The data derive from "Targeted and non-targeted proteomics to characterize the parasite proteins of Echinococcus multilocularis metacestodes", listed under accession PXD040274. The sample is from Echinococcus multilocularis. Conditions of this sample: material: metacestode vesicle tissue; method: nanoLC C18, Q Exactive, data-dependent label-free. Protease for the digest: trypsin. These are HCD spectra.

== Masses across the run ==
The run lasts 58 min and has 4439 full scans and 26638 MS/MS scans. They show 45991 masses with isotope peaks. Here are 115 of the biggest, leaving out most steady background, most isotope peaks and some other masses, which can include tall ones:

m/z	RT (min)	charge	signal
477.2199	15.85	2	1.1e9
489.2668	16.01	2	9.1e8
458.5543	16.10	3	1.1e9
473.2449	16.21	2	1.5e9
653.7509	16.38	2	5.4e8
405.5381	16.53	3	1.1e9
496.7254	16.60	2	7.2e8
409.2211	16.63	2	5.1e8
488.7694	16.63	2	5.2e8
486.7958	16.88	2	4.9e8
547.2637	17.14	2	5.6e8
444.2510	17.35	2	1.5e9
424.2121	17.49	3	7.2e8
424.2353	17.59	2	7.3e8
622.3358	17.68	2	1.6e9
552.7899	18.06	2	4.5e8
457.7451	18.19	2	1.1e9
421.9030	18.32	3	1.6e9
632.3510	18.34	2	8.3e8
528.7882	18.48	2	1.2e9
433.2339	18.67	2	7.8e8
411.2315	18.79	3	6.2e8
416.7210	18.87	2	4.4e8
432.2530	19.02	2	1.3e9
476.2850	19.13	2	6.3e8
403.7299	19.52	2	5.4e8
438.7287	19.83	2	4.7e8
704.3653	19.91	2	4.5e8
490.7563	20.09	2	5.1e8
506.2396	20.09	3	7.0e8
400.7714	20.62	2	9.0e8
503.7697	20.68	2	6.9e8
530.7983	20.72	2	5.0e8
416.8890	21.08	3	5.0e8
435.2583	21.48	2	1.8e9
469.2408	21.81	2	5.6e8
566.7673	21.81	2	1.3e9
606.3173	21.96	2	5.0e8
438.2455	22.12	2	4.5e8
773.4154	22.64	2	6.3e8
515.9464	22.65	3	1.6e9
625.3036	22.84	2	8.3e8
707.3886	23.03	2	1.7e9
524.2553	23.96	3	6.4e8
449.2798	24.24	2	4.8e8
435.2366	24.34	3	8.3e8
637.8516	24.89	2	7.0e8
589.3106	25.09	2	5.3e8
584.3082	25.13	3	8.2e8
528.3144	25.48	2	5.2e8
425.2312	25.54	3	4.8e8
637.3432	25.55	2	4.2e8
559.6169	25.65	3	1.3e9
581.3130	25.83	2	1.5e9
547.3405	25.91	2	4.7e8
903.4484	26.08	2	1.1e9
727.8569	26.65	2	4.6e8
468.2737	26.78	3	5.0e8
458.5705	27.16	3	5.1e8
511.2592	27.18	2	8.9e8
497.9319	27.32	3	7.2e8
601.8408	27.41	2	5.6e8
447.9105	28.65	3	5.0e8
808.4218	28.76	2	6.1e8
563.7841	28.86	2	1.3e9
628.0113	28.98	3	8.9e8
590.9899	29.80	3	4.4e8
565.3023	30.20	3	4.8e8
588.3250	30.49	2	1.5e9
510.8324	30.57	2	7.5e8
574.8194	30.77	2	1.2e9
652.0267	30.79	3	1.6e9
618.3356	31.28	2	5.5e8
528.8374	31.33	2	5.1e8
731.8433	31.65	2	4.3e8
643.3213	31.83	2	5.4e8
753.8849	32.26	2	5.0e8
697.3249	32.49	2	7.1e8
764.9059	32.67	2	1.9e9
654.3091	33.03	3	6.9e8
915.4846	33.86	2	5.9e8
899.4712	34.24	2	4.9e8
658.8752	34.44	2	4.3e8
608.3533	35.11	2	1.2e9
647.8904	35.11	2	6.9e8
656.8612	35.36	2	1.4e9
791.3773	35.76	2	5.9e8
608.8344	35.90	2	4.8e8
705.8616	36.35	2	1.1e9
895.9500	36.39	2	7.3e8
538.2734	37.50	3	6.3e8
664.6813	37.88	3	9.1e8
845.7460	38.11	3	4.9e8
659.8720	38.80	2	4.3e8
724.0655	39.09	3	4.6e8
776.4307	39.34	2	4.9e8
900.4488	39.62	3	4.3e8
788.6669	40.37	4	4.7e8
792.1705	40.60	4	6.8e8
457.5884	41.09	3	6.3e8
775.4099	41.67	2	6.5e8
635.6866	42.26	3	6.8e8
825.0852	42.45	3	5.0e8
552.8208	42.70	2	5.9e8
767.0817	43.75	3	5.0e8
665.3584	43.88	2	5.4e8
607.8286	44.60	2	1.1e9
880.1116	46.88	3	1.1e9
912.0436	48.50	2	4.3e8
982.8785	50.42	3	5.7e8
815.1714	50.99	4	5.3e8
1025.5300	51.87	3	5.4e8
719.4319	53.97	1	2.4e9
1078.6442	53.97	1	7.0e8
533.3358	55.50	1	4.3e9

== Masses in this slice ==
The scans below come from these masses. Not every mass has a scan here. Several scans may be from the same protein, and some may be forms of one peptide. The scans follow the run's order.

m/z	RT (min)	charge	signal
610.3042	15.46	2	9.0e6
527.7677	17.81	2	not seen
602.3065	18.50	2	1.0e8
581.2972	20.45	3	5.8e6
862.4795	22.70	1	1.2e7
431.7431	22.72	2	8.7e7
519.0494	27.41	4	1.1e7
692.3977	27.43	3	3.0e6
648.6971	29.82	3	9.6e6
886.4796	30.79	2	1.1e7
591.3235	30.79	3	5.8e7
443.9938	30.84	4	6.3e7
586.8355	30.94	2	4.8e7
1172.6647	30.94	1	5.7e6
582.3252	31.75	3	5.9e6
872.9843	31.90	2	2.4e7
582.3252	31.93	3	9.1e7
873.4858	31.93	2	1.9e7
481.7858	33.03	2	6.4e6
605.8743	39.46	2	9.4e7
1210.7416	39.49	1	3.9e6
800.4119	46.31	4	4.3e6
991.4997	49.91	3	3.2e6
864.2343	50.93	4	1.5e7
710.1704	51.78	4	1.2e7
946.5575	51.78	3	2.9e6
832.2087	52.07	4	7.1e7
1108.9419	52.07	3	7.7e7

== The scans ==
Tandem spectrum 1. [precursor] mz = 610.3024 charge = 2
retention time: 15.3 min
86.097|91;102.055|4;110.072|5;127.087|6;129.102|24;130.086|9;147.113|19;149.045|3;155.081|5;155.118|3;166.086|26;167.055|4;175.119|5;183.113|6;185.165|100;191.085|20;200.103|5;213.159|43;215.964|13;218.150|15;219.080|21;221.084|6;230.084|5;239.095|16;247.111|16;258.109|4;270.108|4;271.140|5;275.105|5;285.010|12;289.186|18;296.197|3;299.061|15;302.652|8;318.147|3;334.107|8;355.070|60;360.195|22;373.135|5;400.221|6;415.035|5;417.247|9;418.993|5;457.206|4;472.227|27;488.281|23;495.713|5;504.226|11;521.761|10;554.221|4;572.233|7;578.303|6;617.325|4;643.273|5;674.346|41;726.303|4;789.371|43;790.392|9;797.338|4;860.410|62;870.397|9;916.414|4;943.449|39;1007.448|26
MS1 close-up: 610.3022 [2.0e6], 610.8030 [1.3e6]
Candidates:
  IVM[Oxidation]ADGEAQAAK - very strong, 99%
Fragment assignments: 147.113: y1, 218.150: y2, 289.186: y3, 417.247: y4, 488.281: y5, 617.325: y6, 674.346: y7, 789.371: y8, 860.410: y9, 1007.448: y10, 504.226: y10^2, 213.159: b2, 360.195: b3, 129.102: y1-H2O, 130.086: y1-NH3, 400.221: y4-NH3, 943.449: y10-CH4SO, 472.227: y10-CH4SO^2, 495.713: y10-NH3^2, 296.197: b3-CH4SO, 185.165: a2, 578.303: prec-CH4SO^2, 191.085: internal M[Oxidation]A-CO, 200.103: internal AQ, 219.080: internal M[Oxidation]A, 247.111: internal VM[Oxidation], 258.109: internal GEA, 271.140: internal AQA, 318.147: internal VM[Oxidation]A, 334.107: internal M[Oxidation]AD, 373.135: internal ADGE, 86.097: immonium L/I, 102.055: immonium E

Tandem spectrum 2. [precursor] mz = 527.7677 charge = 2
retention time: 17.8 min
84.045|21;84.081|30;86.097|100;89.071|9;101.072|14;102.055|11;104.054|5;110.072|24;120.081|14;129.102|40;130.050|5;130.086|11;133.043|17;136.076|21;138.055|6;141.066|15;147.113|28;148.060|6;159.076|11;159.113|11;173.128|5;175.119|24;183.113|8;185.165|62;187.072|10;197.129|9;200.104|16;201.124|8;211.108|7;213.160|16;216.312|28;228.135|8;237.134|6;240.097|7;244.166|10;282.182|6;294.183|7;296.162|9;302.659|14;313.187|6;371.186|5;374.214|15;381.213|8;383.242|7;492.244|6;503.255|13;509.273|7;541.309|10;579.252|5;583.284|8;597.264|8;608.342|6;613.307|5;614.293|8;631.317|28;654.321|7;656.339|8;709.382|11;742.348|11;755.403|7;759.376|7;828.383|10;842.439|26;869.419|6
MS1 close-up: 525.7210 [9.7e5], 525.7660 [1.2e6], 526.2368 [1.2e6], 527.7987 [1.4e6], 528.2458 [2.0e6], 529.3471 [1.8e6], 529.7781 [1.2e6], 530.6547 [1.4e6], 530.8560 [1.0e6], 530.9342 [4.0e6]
Candidates:
  [Gln->pyro-Glu]-QIAQQEAQR - very strong, 99%
Fragment assignments: 175.119: y1, 374.214: y3, 503.255: y4, 631.317: y5, 759.376: y6, 296.162: b3, 613.307: y5-H2O, 614.293: y5-NH3, 742.348: y6-NH3, 371.186: y6-H2O^2, 84.045: a1, 197.129: a2, 313.187: internal IAQ, 86.097: immonium L/I, 101.072: immonium Q, 102.055: immonium E
Probable second peptide in the scan: ADC[Carbamidomethyl]TVQSFK, 2+, precursor 528.25. Ions: 147.113: y1, 187.072: b2, 294.183: y2, 381.213: y3, 509.273: y4, 608.342: y5, 869.419: y7

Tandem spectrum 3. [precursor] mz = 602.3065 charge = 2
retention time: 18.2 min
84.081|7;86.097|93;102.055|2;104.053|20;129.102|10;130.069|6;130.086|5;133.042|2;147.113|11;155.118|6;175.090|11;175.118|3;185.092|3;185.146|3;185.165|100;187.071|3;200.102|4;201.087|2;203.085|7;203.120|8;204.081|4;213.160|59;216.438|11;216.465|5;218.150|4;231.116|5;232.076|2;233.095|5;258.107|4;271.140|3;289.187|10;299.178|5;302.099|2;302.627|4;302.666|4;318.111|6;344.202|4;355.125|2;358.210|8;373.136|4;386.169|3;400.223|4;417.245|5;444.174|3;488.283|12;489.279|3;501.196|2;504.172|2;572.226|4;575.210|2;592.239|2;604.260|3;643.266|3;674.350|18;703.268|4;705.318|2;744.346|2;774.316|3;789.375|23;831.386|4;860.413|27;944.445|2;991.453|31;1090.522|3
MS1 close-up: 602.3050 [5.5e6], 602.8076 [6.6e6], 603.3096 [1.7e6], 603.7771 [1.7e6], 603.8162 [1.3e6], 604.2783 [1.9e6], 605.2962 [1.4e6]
Relative to scan 1, the neutral mass is about 15.99 Da lighter. The peaks in common include that scan's y1, y2, y3, y4, y5, y7, y8 and y9. Moved by the same mass: that scan's b3 to 344.202, y10 to 991.453.
Candidates:
  IVMADGEAQAAK - very strong, 99%
Fragment assignments: 147.113: y1, 218.150: y2, 289.187: y3, 417.245: y4, 488.283: y5, 674.350: y7, 789.375: y8, 860.413: y9, 991.453: y10, 1090.522: y11, 213.160: b2, 344.202: b3, 129.102: y1-H2O, 130.086: y1-NH3, 400.223: y4-NH3, 185.165: a2, 175.090: internal MA-CO, 187.071: internal AD, 200.102: internal AQ, 201.087: internal EA, 203.085: internal MA, 203.120: internal VM-CO, 231.116: internal VM, 258.107: internal GEA, 271.140: internal AQA, 302.099: internal DGE, 318.111: internal MAD, 373.136: internal ADGE, 386.169: internal GEAQ, 84.081: immonium K-NH3, 86.097: immonium L/I, 102.055: immonium E, 104.053: immonium M

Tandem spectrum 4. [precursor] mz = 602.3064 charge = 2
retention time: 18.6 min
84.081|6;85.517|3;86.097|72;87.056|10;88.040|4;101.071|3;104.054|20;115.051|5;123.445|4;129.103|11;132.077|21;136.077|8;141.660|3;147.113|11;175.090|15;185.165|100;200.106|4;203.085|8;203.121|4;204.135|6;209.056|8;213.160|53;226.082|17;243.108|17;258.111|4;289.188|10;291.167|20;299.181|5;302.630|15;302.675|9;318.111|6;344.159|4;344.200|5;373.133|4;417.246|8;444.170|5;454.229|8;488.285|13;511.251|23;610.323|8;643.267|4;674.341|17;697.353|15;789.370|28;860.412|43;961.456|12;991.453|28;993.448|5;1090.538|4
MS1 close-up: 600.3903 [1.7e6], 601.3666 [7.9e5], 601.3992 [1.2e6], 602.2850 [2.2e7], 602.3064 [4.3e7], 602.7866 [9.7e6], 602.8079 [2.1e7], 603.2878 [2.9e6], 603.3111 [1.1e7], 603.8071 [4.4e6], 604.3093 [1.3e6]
The same precursor as scan 3 and at about the same time. Recurring here: that scan's y1, y3, y4, y5, y7, y8, y9 and y10.
Candidates:
  IVMADGEAQAAK - very strong, 99%
Fragment assignments: 147.113: y1, 289.188: y3, 417.246: y4, 488.285: y5, 674.341: y7, 789.370: y8, 860.412: y9, 991.453: y10, 213.160: b2, 344.200: b3, 129.103: y1-H2O, 185.165: a2, 175.090: internal MA-CO, 203.085: internal MA, 258.111: internal GEA, 318.111: internal MAD, 373.133: internal ADGE, 84.081: immonium K-NH3, 86.097: immonium L/I, 88.040: immonium D, 101.071: immonium Q, 104.054: immonium M
Probable second peptide in the scan: NQTYSVGYSGK, 2+, precursor 602.29. Ions: 204.135: y2, 243.108: b2, 291.167: y3, 344.159: b3, 454.229: y4, 511.251: y5, 610.323: y6, 697.353: y7

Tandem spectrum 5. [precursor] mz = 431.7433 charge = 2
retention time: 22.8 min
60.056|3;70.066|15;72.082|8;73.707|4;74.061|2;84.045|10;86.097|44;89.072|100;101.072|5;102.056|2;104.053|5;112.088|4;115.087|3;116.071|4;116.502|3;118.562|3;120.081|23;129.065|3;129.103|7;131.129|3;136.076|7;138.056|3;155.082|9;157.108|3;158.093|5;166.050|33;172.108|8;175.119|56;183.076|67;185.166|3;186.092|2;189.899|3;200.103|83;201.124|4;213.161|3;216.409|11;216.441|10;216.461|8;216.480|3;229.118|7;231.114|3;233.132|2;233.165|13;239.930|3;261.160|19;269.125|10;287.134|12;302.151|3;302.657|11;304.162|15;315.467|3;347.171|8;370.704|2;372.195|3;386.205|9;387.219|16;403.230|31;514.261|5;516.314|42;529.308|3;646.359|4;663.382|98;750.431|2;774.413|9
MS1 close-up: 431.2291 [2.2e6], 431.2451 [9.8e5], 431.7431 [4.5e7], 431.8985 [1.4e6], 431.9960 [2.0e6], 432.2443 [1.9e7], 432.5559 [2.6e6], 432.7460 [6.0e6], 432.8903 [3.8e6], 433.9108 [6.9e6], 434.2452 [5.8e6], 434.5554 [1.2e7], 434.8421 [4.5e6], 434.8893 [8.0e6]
Candidates:
  AQFLVER - very strong, 99%
Fragment assignments: 175.119: y1, 304.162: y2, 403.230: y3, 516.314: y4, 663.382: y5, 200.103: b2, 347.171: b3, 157.108: y1-H2O, 158.093: y1-NH3, 287.134: y2-NH3, 386.205: y3-NH3, 646.359: y5-NH3, 774.413: y6-NH3, 387.219: y6-H2O^2, 183.076: b2-NH3, 172.108: a2, 185.166: internal LV-CO, 201.124: internal VE-CO, 213.161: internal LV, 229.118: internal VE, 233.165: internal FL-CO, 261.160: internal FL, 72.082: immonium V, 84.045: immonium E-H2O, 86.097: immonium L/I, 101.072: immonium Q, 102.056: immonium E, 112.088: immonium R-NH3, 120.081: immonium F

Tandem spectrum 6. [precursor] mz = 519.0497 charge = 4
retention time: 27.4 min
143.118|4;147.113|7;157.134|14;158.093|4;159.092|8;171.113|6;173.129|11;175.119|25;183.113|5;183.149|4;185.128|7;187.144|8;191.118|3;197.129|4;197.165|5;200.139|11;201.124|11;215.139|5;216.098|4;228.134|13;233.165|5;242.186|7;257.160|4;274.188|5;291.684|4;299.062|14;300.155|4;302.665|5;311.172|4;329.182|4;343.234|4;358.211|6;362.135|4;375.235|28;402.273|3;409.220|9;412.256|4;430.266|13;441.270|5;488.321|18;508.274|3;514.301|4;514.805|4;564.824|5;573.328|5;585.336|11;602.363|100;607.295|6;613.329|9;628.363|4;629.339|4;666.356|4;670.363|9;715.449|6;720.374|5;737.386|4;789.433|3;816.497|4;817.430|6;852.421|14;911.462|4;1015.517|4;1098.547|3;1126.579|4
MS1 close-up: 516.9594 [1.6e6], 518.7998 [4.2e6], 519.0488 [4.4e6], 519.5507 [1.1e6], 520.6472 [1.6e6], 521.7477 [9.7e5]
Candidates:
  KITSPTGSKDLQTINITVR as its M+1 isotope - very strong, 98%
Fragment assignments: 175.119: y1, 274.188: y2, 375.235: y3, 488.321: y4, 602.363: y5, 715.449: y6, 816.497: y7, 242.186: b2, 343.234: b3, 430.266: b4, 628.363: b6, 508.274: b10^2, 158.093: y1-NH3, 257.160: y2-NH3, 358.211: y3-NH3, 585.336: y5-NH3, 412.256: b4-H2O, 670.363: b13-H2O^2, 402.273: a4, 514.301: prec-H2O^4, 173.129: internal TV-CO, 183.113: internal TV-H2O, 187.144: internal IT-CO, 197.129: internal IT-H2O, 200.139: internal IN-CO, 201.124: internal TV, 215.139: internal IT, 228.134: internal IN, 311.172: internal TIN-H2O, 329.182: internal TIN

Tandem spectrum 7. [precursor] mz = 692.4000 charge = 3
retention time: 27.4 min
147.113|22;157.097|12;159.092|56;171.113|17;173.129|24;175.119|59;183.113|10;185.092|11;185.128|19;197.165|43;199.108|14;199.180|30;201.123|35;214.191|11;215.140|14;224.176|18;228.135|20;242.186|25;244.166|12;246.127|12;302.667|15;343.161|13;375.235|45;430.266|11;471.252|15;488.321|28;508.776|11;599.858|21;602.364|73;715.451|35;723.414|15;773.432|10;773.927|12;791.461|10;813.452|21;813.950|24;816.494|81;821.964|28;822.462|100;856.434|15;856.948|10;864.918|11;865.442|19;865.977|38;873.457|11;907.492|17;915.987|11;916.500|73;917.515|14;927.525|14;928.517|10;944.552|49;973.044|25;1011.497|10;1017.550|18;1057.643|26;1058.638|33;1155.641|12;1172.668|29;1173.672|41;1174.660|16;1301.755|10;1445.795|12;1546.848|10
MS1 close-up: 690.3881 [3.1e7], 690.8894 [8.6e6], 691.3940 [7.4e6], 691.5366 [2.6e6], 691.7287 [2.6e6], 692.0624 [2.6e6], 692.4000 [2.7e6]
Candidates:
  KITSPTGSKDLQTINITVR as its M+3 isotope - very strong, 98%
Fragment assignments: 175.119: y1, 375.235: y3, 488.321: y4, 602.364: y5, 715.451: y6, 816.494: y7, 944.552: y8, 1057.643: y9, 1172.668: y10, 773.432: y14^2, 821.964: y15^2, 915.987: y17^2, 242.186: b2, 430.266: b4, 927.525: y8-NH3, 1155.641: y10-NH3, 813.452: y15-NH3^2, 907.492: y17-NH3^2, 224.176: b2-H2O, 214.191: a2, 343.161: internal SPTG, 773.927: y14^2 M+1, 813.950: y15-NH3^2 M+1, 822.462: y15^2 M+1, 1058.638: y9 M+1, 1173.672: y10 M+1

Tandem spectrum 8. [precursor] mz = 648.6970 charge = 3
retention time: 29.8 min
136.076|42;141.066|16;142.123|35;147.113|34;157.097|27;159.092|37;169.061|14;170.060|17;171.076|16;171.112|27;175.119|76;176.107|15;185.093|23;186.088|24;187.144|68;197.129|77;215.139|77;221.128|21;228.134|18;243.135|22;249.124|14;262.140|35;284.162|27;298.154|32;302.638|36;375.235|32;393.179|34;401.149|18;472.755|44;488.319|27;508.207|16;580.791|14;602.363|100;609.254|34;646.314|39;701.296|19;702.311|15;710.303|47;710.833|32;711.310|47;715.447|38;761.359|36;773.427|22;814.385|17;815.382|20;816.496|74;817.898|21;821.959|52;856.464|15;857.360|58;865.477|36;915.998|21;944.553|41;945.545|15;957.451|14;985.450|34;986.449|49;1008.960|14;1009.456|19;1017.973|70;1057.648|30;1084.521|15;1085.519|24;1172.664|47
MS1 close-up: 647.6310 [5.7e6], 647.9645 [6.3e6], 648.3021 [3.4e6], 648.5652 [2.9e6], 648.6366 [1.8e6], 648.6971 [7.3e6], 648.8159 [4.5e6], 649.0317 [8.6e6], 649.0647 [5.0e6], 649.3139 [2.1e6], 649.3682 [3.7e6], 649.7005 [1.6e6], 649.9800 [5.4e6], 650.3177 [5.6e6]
Candidates:
  ITSPTGSKDLQTINITVR - very strong, 99%
Fragment assignments: 175.119: y1, 375.235: y3, 488.319: y4, 602.363: y5, 715.447: y6, 816.496: y7, 944.553: y8, 1172.664: y10, 773.427: y14^2, 821.959: y15^2, 865.477: y16^2, 915.998: y17^2, 215.139: b2, 856.464: y16-H2O^2, 197.129: b2-H2O, 284.162: b3-H2O, 187.144: a2, 157.097: internal SP-CO, 185.093: internal SP, 228.134: internal IN
Probable second peptide in the scan: ANASHYGLGGGVFTTDMDK, 3+, precursor 647.63. Ions: 147.113: y1, 186.088: b2, 262.140: y2, 393.179: y3, 508.207: y4, 609.254: y5, 701.296: b7, 710.303: y6, 814.385: b8, 985.450: b11, 1084.521: b12

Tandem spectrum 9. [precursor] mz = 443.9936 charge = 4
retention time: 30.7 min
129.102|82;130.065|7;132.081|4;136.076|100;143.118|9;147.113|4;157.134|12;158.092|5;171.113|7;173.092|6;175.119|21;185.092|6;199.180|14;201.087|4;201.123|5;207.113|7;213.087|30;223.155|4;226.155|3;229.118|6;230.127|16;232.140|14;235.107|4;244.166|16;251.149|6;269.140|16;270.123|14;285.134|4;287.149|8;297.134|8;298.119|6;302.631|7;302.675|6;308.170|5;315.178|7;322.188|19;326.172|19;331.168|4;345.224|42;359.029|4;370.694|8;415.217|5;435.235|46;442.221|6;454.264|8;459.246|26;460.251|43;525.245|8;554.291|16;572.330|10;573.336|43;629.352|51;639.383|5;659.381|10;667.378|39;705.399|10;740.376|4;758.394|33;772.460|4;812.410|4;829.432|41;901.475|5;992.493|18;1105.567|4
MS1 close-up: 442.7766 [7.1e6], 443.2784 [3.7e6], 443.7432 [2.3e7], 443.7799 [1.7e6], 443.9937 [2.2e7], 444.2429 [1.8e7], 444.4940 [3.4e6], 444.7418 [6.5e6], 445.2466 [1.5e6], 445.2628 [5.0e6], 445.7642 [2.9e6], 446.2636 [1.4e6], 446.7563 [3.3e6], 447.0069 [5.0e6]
Candidates:
  IGGVKPDIYAEGLHFR as its M+1 isotope - very strong, 99%
Fragment assignments: 175.119: y1, 322.188: y2, 459.246: y3, 230.127: y3^2, 572.330: y4, 629.352: y5, 315.178: y5^2, 758.394: y6, 829.432: y7, 415.217: y7^2, 992.493: y8, 171.113: b2, 667.378: b7, 158.092: y1-NH3, 442.221: y3-NH3, 370.694: y6-H2O^2, 812.410: y7-NH3, 143.118: a2, 639.383: a7, 173.092: internal AE-CO, 185.092: internal PD-CO, 201.087: internal AE, 201.123: internal DI-CO, 207.113: internal YA-CO, 213.087: internal PD, 223.155: internal LH-CO, 226.155: internal KP, 229.118: internal DI, 235.107: internal YA, 251.149: internal LH, 285.134: internal HF, 308.170: internal GLH, 326.172: internal PDI, 454.264: internal KPDI, 136.076: immonium Y, 573.336: y4 M+1

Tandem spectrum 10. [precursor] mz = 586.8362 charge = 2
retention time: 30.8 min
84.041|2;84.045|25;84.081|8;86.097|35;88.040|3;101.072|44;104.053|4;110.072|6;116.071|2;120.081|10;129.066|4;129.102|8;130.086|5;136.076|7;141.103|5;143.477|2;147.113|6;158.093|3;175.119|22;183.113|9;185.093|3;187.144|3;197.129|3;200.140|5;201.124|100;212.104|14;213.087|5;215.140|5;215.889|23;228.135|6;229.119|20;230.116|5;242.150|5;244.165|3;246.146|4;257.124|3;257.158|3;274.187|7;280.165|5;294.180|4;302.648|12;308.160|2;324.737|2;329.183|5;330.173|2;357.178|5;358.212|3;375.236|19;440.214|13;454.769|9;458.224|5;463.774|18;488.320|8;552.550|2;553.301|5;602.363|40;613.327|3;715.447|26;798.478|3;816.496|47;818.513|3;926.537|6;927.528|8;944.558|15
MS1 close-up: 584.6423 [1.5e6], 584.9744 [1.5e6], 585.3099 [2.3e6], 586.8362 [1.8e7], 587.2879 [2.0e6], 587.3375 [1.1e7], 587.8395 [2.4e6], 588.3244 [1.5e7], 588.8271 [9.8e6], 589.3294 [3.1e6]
Against scan 8, the neutral mass is about 771.41 Da lighter. Recurring here: scan 8's y1, y3, y4, y5, y6, y7 and y8.
Candidates:
  DLQTINITVR - very strong, 99%
Fragment assignments: 175.119: y1, 274.187: y2, 375.236: y3, 488.320: y4, 602.363: y5, 715.447: y6, 816.496: y7, 944.558: y8, 229.119: b2, 357.178: b3, 458.224: b4, 158.093: y1-NH3, 257.158: y2-NH3, 358.212: y3-NH3, 798.478: y7-H2O, 926.537: y8-H2O, 927.528: y8-NH3, 463.774: y8-H2O^2, 440.214: b4-H2O, 553.301: b5-H2O, 88.040: a1, 201.124: a2, 329.183: a3, 187.144: internal TI-CO, 197.129: internal TI-H2O, 200.140: internal IN-CO, 212.104: internal QT-H2O, 215.140: internal TI, 228.135: internal IN, 230.116: internal QT, 242.150: internal LQ, 84.045: immonium Q-NH3, 86.097: immonium L/I, 101.072: immonium Q

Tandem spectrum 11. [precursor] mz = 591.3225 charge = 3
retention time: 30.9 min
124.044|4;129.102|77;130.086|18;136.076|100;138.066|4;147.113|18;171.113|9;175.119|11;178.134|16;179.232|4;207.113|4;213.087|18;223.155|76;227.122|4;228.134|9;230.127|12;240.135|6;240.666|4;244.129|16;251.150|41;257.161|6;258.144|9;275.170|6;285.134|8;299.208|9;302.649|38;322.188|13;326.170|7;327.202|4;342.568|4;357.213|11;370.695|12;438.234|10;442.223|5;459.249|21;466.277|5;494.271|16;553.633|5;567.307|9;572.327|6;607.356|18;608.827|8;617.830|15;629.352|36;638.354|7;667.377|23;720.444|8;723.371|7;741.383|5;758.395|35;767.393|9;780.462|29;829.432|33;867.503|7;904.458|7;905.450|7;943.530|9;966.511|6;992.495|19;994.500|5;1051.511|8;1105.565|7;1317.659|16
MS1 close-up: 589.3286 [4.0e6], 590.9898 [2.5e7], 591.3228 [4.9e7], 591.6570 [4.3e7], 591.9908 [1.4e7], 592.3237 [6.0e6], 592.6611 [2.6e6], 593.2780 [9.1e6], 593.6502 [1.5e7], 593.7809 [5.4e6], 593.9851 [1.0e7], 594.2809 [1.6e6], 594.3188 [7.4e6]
Candidates:
  IGGVKPDIYAEGLHFR - very strong, 99%
Fragment assignments: 175.119: y1, 322.188: y2, 459.249: y3, 230.127: y3^2, 572.327: y4, 629.352: y5, 758.395: y6, 829.432: y7, 992.495: y8, 1317.659: y11, 171.113: b2, 228.134: b3, 327.202: b4, 667.377: b7, 780.462: b8, 943.530: b9, 442.223: y3-NH3, 370.695: y6-H2O^2, 299.208: a4, 213.087: internal PD, 285.134: internal HF, 326.170: internal PDI, 136.076: immonium Y
Probable second peptide in the scan: HISGVILFHETVYQK, 3+, precursor 590.99. Ions: 147.113: y1, 251.150: b2, 275.170: y2, 438.234: y3, 494.271: b5, 607.356: b6, 638.354: y5, 720.444: b7, 767.393: y6, 867.503: b8, 904.458: y7

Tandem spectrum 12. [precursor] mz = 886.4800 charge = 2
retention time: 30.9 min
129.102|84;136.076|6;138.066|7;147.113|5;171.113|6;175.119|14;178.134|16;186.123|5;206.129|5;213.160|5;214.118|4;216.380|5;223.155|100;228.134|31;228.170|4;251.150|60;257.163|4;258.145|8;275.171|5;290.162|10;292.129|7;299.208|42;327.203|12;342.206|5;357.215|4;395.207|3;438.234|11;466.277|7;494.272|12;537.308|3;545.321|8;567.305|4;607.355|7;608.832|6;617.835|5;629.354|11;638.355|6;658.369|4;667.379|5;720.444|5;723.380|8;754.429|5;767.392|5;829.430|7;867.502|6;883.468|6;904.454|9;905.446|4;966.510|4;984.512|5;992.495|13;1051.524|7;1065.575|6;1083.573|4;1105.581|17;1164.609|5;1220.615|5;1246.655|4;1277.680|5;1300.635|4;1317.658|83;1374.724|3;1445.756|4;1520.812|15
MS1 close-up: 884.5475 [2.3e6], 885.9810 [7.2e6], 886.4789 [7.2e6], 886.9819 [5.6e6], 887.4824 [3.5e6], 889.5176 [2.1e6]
Same neutral mass as scan 11, in a different charge state and at about the same time. Shared peaks include that scan's b3, b4, b7, y1, y5, y7, y8 and y11.
Candidates:
  IGGVKPDIYAEGLHFR - very strong, 99%
Fragment assignments: 175.119: y1, 629.354: y5, 829.430: y7, 992.495: y8, 1105.581: y9, 1220.615: y10, 1317.658: y11, 1445.756: y12, 723.380: y12^2, 171.113: b2, 228.134: b3, 327.203: b4, 667.379: b7, 1300.635: y11-NH3, 299.208: a4, 214.118: internal GGV, 136.076: immonium Y
Probable second peptide in the scan: HISGVILFHETVYQK, 2+, precursor 885.98. Ions: 147.113: y1, 251.150: b2, 275.171: y2, 438.234: y3, 494.272: b5, 607.355: b6, 638.355: y5, 720.444: b7, 767.392: y6, 904.454: y7, 1051.524: y8, 1164.609: y9, 1520.812: y13

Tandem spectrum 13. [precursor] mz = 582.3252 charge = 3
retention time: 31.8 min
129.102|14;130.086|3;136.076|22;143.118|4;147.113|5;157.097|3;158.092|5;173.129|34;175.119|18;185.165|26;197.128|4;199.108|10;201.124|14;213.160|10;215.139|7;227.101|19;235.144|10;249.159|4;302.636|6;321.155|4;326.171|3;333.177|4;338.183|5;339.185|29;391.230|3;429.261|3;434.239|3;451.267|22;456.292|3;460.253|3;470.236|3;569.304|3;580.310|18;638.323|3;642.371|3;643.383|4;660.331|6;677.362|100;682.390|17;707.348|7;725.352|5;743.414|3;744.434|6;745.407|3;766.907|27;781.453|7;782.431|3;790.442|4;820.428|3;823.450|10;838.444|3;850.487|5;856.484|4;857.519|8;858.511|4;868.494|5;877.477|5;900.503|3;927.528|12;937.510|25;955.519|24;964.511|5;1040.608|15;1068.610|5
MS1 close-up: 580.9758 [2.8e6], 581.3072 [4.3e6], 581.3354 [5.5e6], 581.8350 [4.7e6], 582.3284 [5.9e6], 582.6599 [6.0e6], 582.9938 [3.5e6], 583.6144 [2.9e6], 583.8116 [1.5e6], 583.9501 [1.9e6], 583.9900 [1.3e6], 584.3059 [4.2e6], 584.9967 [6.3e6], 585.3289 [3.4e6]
Candidates:
  VLSRPEVSSLPELYR - very strong, 99%
Fragment assignments: 175.119: y1, 338.183: y2, 451.267: y3, 580.310: y4, 677.362: y5, 339.185: y5^2, 790.442: y6, 877.477: y7, 964.511: y8, 766.907: y13^2, 823.450: y14^2, 213.160: b2, 456.292: b4, 682.390: b6, 781.453: b7, 391.230: b7^2, 868.494: b8, 955.519: b9, 1068.610: b10, 158.092: y1-NH3, 321.155: y2-NH3, 434.239: y3-NH3, 660.331: y5-NH3, 850.487: b8-H2O, 937.510: b9-H2O, 185.165: a2, 927.528: a9, 1040.608: a10, 173.129: internal LS-CO, 199.108: internal PE-CO, 201.124: internal LS, 227.101: internal PE, 326.171: internal PEV, 470.236: internal SRPE, 136.076: immonium Y

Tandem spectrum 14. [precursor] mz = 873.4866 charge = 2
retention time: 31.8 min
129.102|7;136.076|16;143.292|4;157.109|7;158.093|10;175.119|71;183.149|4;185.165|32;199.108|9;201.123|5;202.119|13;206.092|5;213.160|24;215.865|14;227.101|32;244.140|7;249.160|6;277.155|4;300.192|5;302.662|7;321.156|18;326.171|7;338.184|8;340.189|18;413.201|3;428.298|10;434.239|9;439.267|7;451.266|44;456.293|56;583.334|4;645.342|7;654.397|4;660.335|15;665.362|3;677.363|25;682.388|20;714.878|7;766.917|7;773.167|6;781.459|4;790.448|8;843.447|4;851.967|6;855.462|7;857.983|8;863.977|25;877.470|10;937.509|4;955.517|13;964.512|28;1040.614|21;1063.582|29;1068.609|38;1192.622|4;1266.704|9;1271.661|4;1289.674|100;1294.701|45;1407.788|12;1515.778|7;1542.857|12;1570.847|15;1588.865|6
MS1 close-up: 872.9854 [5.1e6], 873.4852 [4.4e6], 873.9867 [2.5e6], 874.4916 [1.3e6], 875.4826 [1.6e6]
Candidates:
  VLSRPEVSSLPELYR as its M+1 isotope - very strong, 99%
Fragment assignments: 175.119: y1, 338.184: y2, 451.266: y3, 677.363: y5, 790.448: y6, 964.512: y8, 1063.582: y9, 1192.622: y10, 1289.674: y11, 645.342: y11^2, 213.160: b2, 300.192: b3, 456.293: b4, 682.388: b6, 781.459: b7, 955.517: b9, 1068.609: b10, 583.334: b11^2, 1294.701: b12, 1407.788: b13, 1570.847: b14, 157.109: y1-H2O, 158.093: y1-NH3, 321.156: y2-NH3, 434.239: y3-NH3, 660.335: y5-NH3, 1271.661: y11-H2O, 714.878: y12-NH3^2, 1515.778: y13-NH3, 439.267: b4-NH3, 665.362: b6-NH3, 937.509: b9-H2O, 185.165: a2, 428.298: a4, 654.397: a6, 1040.614: a10, 1266.704: a12, 1542.857: a14, 863.977: prec-H2O^2, 199.108: internal PE-CO, 201.123: internal LS, 227.101: internal PE, 244.140: internal SR, 249.160: internal LY-CO, 277.155: internal LY, 326.171: internal PEV, 340.189: internal LPE, 413.201: internal PEVS, 136.076: immonium Y

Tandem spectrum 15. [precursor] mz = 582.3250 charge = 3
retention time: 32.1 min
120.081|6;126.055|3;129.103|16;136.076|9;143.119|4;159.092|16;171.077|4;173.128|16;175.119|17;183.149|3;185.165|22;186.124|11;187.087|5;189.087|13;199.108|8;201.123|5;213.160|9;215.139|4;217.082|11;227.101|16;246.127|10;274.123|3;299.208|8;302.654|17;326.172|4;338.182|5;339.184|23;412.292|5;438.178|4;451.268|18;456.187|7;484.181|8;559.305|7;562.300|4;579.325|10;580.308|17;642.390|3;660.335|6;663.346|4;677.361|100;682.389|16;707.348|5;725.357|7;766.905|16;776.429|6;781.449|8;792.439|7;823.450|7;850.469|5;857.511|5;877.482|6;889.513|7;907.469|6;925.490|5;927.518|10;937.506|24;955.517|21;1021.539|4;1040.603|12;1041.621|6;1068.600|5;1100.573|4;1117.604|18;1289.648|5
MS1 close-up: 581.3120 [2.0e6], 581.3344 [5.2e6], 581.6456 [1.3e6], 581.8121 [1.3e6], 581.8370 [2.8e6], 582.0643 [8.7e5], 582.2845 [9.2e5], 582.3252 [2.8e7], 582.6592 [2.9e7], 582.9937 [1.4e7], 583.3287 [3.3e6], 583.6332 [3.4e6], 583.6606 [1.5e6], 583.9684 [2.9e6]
The same precursor as scan 13 and at about the same time. Shared peaks include that scan's y2, y3, y4, y5, y5^2, y7, y13^2 and y14^2.
Candidates:
  VLSRPEVSSLPELYR - very strong, 99%
Fragment assignments: 175.119: y1, 338.182: y2, 451.268: y3, 580.308: y4, 677.361: y5, 339.184: y5^2, 877.482: y7, 766.905: y13^2, 823.450: y14^2, 213.160: b2, 682.389: b6, 781.449: b7, 955.517: b9, 1068.600: b10, 562.300: y4-H2O, 660.335: y5-NH3, 850.469: b8-H2O, 937.506: b9-H2O, 185.165: a2, 1040.603: a10, 173.128: internal LS-CO, 199.108: internal PE-CO, 201.123: internal LS, 227.101: internal PE, 326.172: internal PEV, 136.076: immonium Y

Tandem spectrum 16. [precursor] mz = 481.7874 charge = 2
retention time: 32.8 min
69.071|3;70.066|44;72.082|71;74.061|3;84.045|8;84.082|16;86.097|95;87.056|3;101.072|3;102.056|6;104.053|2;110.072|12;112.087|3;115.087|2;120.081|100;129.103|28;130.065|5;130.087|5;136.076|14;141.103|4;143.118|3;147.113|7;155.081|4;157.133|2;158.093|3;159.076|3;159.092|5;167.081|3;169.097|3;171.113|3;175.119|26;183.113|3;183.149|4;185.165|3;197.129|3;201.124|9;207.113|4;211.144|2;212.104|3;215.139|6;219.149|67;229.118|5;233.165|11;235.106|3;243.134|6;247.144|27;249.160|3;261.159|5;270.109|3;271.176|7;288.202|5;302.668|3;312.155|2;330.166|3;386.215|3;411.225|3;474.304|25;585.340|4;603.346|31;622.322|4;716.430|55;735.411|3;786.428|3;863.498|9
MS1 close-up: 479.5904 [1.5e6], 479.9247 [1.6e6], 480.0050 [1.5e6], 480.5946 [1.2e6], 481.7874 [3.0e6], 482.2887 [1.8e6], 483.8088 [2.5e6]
Candidates:
  VFLESVIR - very strong, 99%
Fragment assignments: 175.119: y1, 288.202: y2, 474.304: y4, 603.346: y5, 716.430: y6, 863.498: y7, 247.144: b2, 158.093: y1-NH3, 271.176: y2-NH3, 585.340: y5-H2O, 219.149: a2, 215.139: internal LE-CO, 233.165: internal FL-CO, 243.134: internal LE, 261.159: internal FL, 312.155: internal LES-H2O, 330.166: internal LES, 72.082: immonium V, 84.045: immonium E-H2O, 86.097: immonium L/I, 102.056: immonium E, 112.087: immonium R-NH3, 120.081: immonium F

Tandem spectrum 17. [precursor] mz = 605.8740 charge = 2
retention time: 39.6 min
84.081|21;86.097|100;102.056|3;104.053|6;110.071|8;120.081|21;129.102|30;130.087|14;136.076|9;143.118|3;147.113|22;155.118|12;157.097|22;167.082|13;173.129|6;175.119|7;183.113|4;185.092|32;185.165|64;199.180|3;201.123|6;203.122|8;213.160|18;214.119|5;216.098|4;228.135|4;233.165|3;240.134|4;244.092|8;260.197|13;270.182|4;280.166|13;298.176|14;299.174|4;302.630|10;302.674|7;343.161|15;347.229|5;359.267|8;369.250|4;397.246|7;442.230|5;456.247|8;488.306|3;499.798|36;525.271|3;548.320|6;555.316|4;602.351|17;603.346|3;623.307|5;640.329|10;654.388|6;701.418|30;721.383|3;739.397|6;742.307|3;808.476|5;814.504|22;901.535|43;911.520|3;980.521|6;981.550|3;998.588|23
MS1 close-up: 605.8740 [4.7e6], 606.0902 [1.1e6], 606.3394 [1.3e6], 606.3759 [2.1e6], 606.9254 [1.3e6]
Candidates:
  VLPSIVNEVLK - very strong, 99%
Fragment assignments: 147.113: y1, 260.197: y2, 359.267: y3, 488.306: y4, 602.351: y5, 701.418: y6, 814.504: y7, 901.535: y8, 998.588: y9, 499.798: y9^2, 213.160: b2, 397.246: b4, 129.102: y1-H2O, 130.087: y1-NH3, 185.165: a2, 369.250: a4, 157.097: internal PS-CO, 167.082: internal PS-H2O, 173.129: internal SI-CO, 183.113: internal SI-H2O, 185.092: internal PS, 201.123: internal SI, 214.119: internal VN, 216.098: internal NE-CO, 244.092: internal NE, 280.166: internal LPS-H2O, 298.176: internal LPS, 343.161: internal VNE, 442.230: internal VNEV, 456.247: internal IVNE, 640.329: internal PSIVNE, 84.081: immonium K-NH3, 86.097: immonium L/I, 102.056: immonium E

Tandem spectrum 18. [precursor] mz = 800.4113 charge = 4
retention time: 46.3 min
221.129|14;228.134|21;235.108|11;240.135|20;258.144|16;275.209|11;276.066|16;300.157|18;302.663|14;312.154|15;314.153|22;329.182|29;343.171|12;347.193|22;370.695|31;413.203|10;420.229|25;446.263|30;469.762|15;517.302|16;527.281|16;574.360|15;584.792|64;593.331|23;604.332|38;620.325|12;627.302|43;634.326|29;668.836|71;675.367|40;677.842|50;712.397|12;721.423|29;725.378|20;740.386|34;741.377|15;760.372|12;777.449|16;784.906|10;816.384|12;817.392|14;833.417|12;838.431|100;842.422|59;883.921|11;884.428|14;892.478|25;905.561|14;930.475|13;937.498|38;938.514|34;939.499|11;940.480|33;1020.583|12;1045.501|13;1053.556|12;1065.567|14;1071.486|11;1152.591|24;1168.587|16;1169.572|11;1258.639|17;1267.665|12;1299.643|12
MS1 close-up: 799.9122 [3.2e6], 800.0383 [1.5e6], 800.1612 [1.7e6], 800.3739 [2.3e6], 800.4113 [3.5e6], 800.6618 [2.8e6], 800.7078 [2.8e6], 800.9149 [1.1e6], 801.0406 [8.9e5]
Candidates:
  ARDFHIVVDDVSITDLTFSQVYASAVEAK as its M+2 isotope - very strong, 99%
Fragment assignments: 347.193: y3, 446.263: y4, 517.302: y5, 604.332: y6, 675.367: y7, 838.431: y8, 937.498: y9, 1065.567: y10, 1152.591: y11, 1299.643: y12, 343.171: b3, 627.302: b5, 314.153: b5^2, 740.386: b6, 370.695: b6^2, 420.229: b7^2, 938.514: b8, 469.762: b8^2, 1053.556: b9, 527.281: b9^2, 1168.587: b10, 584.792: b10^2, 634.326: b11^2, 677.842: b12^2, 784.906: b14^2, 842.422: b15^2, 329.182: y3-H2O, 668.836: b12-H2O^2, 725.378: b13-H2O^2, 833.417: b15-H2O^2, 940.480: b17-H2O^2, 228.134: internal QV, 235.108: internal FS, 240.135: internal SAV-H2O, 258.144: internal SAV, 300.157: internal AVE

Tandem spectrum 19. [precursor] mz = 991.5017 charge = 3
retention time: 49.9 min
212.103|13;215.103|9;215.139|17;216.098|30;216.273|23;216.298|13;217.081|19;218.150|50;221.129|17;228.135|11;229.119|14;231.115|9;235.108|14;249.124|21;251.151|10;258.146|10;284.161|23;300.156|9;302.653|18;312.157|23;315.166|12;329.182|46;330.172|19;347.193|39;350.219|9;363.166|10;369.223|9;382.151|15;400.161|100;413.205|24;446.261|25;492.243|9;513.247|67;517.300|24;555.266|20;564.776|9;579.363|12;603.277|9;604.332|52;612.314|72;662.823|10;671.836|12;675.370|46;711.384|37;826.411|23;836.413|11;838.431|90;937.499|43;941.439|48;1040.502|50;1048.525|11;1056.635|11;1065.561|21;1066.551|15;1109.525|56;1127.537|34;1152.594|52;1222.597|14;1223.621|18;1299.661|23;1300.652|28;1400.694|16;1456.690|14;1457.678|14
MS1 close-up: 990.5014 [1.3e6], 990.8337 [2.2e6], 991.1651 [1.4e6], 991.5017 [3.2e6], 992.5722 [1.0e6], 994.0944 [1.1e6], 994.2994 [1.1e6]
Candidates:
  DFHIVVDDVSITDLTFSQVYASAVEAK as its M+3 isotope - very strong, 99%
Fragment assignments: 218.150: y2, 347.193: y3, 446.261: y4, 517.300: y5, 604.332: y6, 675.370: y7, 838.431: y8, 937.499: y9, 1065.561: y10, 1152.594: y11, 1299.661: y12, 1400.694: y13, 400.161: b3, 513.247: b4, 612.314: b5, 711.384: b6, 826.411: b7, 941.439: b8, 1040.502: b9, 1127.537: b10, 1456.690: b13, 329.182: y3-H2O, 1048.525: y10-NH3, 382.151: b3-H2O, 1109.525: b10-H2O, 555.266: b10-H2O^2, 235.108: a2, 215.103: internal VD, 215.139: internal IT, 216.098: internal SQ, 217.081: internal TD, 221.129: internal TF-CO, 228.135: internal QV, 229.119: internal DL, 231.115: internal TF-H2O, 249.124: internal TF, 251.151: internal HI, 258.146: internal SAV, 300.156: internal AVE, 315.166: internal SQV, 350.219: internal HIV, 363.166: internal FSQ

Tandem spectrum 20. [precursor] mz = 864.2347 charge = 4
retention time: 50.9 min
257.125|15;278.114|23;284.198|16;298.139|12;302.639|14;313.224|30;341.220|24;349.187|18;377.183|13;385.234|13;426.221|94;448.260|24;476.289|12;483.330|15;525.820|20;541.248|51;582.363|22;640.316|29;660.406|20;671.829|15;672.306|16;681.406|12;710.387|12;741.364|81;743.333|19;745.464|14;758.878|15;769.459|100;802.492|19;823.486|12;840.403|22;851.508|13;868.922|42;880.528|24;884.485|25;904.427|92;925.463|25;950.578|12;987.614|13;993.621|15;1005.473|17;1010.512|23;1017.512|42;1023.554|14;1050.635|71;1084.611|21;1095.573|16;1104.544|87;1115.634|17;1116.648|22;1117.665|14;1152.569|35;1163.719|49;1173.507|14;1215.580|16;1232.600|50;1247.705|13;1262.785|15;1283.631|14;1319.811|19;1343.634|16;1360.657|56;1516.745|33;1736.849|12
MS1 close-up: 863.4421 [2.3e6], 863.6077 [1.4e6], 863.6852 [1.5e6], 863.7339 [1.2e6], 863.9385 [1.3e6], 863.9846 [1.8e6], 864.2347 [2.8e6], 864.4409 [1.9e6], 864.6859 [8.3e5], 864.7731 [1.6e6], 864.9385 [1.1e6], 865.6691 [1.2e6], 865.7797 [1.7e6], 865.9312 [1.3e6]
Candidates:
  KLAPVGGSGLLGLVGLGLLGYGVQQSLYTVDGGHR as its M+2 isotope - very strong, 99%
Fragment assignments: 426.221: y4, 541.248: y5, 640.316: y6, 741.364: y7, 904.427: y8, 1017.512: y9, 1104.544: y10, 1232.600: y11, 1360.657: y12, 1516.745: y14, 758.878: y14^2, 840.403: y15^2, 1736.849: y16, 868.922: y16^2, 925.463: y17^2, 1010.512: y19^2, 1095.573: y21^2, 313.224: b3, 880.528: b10, 993.621: b11, 1050.635: b12, 525.820: b12^2, 1163.719: b13, 582.363: b13^2, 1262.785: b14, 1319.811: b15, 660.406: b15^2, 745.464: b17^2, 1215.580: y11-NH3, 1343.634: y12-NH3, 671.829: y12-H2O^2, 257.125: internal QQ, 278.114: internal GYG, 284.198: internal GLL, 341.220: internal GLLG, 377.183: internal GYGV

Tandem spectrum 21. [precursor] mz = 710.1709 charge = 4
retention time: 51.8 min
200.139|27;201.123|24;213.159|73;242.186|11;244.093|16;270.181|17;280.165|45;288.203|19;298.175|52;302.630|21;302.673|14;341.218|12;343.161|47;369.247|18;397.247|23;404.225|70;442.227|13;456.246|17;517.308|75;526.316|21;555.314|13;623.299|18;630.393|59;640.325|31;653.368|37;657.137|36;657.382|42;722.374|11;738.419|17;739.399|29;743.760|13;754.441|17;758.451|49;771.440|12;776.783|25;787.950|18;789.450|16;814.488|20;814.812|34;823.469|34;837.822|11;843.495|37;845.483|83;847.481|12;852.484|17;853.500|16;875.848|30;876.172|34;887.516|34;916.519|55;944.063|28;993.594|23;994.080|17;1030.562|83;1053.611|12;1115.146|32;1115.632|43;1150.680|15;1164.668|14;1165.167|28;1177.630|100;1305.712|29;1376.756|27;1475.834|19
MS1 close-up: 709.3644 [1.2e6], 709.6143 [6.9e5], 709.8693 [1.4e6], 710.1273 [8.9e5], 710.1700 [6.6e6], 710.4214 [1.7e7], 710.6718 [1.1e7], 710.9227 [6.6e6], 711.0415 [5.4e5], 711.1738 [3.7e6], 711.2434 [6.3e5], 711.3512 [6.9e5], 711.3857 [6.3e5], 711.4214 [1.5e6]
Candidates:
  VLPSIVNEVLKAVVAKFNASQLITQR - very strong, 99%
Fragment assignments: 404.225: y3, 517.308: y4, 630.393: y5, 758.451: y6, 845.483: y7, 916.519: y8, 1030.562: y9, 1177.630: y10, 1305.712: y11, 653.368: y11^2, 1376.756: y12, 1475.834: y13, 738.419: y13^2, 787.950: y14^2, 823.469: y15^2, 887.516: y16^2, 944.063: y17^2, 993.594: y18^2, 1115.146: y20^2, 743.760: y20^3, 1164.668: y21^2, 776.783: y21^3, 814.488: y22^3, 843.495: y23^3, 875.848: y24^3, 213.159: b2, 397.247: b4, 852.484: b8, 369.247: a4, 200.139: internal KA, 201.123: internal SI, 242.186: internal LK, 244.093: internal NE, 270.181: internal AVV, 280.165: internal LPS-H2O, 298.175: internal LPS, 341.218: internal AVVA, 343.161: internal VNE, 442.227: internal VNEV, 456.246: internal IVNE, 640.325: internal PSIVNE, 1165.167: y21^2 M+1

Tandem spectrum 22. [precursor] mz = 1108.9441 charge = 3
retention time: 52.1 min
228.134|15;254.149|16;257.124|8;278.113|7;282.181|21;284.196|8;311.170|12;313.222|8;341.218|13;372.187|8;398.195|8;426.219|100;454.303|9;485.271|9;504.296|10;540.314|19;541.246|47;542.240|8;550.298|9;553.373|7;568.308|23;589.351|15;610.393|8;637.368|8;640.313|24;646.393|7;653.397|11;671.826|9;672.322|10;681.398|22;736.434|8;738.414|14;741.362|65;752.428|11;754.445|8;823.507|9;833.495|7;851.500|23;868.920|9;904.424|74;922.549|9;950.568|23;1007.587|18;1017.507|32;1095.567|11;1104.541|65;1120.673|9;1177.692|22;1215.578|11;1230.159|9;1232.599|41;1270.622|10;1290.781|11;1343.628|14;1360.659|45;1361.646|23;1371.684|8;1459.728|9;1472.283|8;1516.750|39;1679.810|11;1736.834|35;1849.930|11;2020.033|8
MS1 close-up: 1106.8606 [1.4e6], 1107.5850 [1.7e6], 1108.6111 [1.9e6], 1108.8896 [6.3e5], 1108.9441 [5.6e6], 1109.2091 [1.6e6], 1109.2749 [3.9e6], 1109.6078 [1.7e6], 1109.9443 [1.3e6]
Candidates:
  LAPVGGSGLLGLVGLGLLGYGVQQSLYTVDGGHR as its M+1 isotope - very strong, 99%
Fragment assignments: 426.219: y4, 541.246: y5, 640.313: y6, 741.362: y7, 904.424: y8, 1017.507: y9, 1104.541: y10, 1232.599: y11, 1360.659: y12, 1459.728: y13, 1516.750: y14, 1679.810: y15, 1736.834: y16, 868.920: y16^2, 1849.930: y17, 2020.033: y19, 1095.567: y21^2, 1230.159: y24^2, 1472.283: y30^2, 282.181: b3, 752.428: b9, 1215.578: y11-NH3, 1343.628: y12-NH3, 671.826: y12-H2O^2, 672.322: y12-NH3^2, 228.134: internal VQ, 254.149: internal PVG, 257.124: internal QQ, 278.113: internal GYG, 284.196: internal GLL, 311.170: internal PVGG, 341.218: internal GLLG

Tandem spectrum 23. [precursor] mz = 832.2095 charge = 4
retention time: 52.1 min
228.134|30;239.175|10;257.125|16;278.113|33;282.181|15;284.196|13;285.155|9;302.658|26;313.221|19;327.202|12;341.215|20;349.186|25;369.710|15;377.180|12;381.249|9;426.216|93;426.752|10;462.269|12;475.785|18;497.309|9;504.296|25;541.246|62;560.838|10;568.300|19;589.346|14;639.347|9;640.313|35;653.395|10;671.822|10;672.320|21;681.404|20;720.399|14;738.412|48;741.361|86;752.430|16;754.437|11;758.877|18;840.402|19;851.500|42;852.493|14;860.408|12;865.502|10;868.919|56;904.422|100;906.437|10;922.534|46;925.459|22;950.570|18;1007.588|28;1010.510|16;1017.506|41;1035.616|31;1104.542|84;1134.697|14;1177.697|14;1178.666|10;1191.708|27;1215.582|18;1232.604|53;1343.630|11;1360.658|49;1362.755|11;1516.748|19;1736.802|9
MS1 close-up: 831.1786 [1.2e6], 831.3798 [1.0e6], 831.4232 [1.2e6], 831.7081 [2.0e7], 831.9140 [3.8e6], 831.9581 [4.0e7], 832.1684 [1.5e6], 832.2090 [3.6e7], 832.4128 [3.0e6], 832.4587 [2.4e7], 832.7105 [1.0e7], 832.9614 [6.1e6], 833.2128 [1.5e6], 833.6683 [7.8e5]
Candidates:
  LAPVGGSGLLGLVGLGLLGYGVQQSLYTVDGGHR as its M+2 isotope - very strong, 99%
Fragment assignments: 426.216: y4, 541.246: y5, 640.313: y6, 741.361: y7, 904.422: y8, 1017.506: y9, 1104.542: y10, 1232.604: y11, 1360.658: y12, 1516.748: y14, 758.877: y14^2, 840.402: y15^2, 868.919: y16^2, 925.459: y17^2, 1010.510: y19^2, 282.181: b3, 381.249: b4, 639.347: b8, 752.430: b9, 865.502: b10, 922.534: b11, 1035.616: b12, 1134.697: b13, 1191.708: b14, 1215.582: y11-NH3, 1343.630: y12-NH3, 671.822: y12-H2O^2, 672.320: y12-NH3^2, 860.408: y16-NH3^2, 1362.755: y27-H2O^2, 228.134: internal VQ, 257.125: internal QQ, 278.113: internal GYG, 284.196: internal GLL, 285.155: internal GVQ, 327.202: internal GLVG, 341.215: internal GLLG, 377.180: internal GYGV

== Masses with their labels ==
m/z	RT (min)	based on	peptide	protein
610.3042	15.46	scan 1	IVM[Oxidation]ADGEAQAAK	Prohibitin (A0A068XY19)
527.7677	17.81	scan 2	[Gln->pyro-Glu]-QIAQQEAQR	Prohibitin (A0A068XY19)
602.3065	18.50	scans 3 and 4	IVMADGEAQAAK	Prohibitin (A0A068XY19)
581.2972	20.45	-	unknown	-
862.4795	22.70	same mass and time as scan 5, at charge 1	AQFLVER	Prohibitin (A0A068XY19)
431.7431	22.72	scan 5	AQFLVER	Prohibitin (A0A068XY19)
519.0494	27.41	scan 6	KITSPTGSKDLQTINITVR as its M+1 isotope	Prohibitin (A0A068XY19)
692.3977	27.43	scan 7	KITSPTGSKDLQTINITVR as its M+3 isotope	Prohibitin (A0A068XY19)
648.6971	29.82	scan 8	ITSPTGSKDLQTINITVR	Prohibitin (A0A068XY19)
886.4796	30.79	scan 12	IGGVKPDIYAEGLHFR	Prohibitin (A0A068XY19)
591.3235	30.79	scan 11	IGGVKPDIYAEGLHFR	Prohibitin (A0A068XY19)
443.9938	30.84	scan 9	IGGVKPDIYAEGLHFR as its M+1 isotope	Prohibitin (A0A068XY19)
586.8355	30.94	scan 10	DLQTINITVR	Prohibitin (A0A068XY19)
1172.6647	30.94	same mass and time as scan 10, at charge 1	DLQTINITVR	Prohibitin (A0A068XY19)
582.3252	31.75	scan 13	VLSRPEVSSLPELYR	Prohibitin (A0A068XY19)
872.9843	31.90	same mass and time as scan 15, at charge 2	VLSRPEVSSLPELYR	Prohibitin (A0A068XY19)
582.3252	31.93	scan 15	VLSRPEVSSLPELYR	Prohibitin (A0A068XY19)
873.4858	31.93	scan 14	VLSRPEVSSLPELYR as its M+1 isotope	Prohibitin (A0A068XY19)
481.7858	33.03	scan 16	VFLESVIR	Histone H4 (A0A087VZ54)
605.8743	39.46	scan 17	VLPSIVNEVLK	Prohibitin (A0A068XY19)
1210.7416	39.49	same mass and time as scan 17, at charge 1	VLPSIVNEVLK	Prohibitin (A0A068XY19)
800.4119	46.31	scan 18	ARDFHIVVDDVSITDLTFSQVYASAVEAK as its M+2 isotope	Prohibitin (A0A068XY19)
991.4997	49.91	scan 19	DFHIVVDDVSITDLTFSQVYASAVEAK as its M+3 isotope	Prohibitin (A0A068XY19)
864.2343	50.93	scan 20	KLAPVGGSGLLGLVGLGLLGYGVQQSLYTVDGGHR as its M+2 isotope	Prohibitin (A0A068XY19)
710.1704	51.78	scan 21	VLPSIVNEVLKAVVAKFNASQLITQR	Prohibitin (A0A068XY19)
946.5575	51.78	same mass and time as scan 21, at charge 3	VLPSIVNEVLKAVVAKFNASQLITQR	Prohibitin (A0A068XY19)
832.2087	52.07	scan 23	LAPVGGSGLLGLVGLGLLGYGVQQSLYTVDGGHR as its M+2 isotope	Prohibitin (A0A068XY19)
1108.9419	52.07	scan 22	LAPVGGSGLLGLVGLGLLGYGVQQSLYTVDGGHR as its M+1 isotope	Prohibitin (A0A068XY19)

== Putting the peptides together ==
- Scans 1, 2, 3, 4, 5, 6, 7, 8, 9, 10, 11, 12, 13, 14, 15, 17, 18, 19, 20, 21, 22 and 23: 14 peptides of Prohibitin (EmuJ_000435200, A0A068XY19). These scans cover residues 6-40, 47-62, 80-113, 123-148, 163-207 and 216-227 of its 289 residues.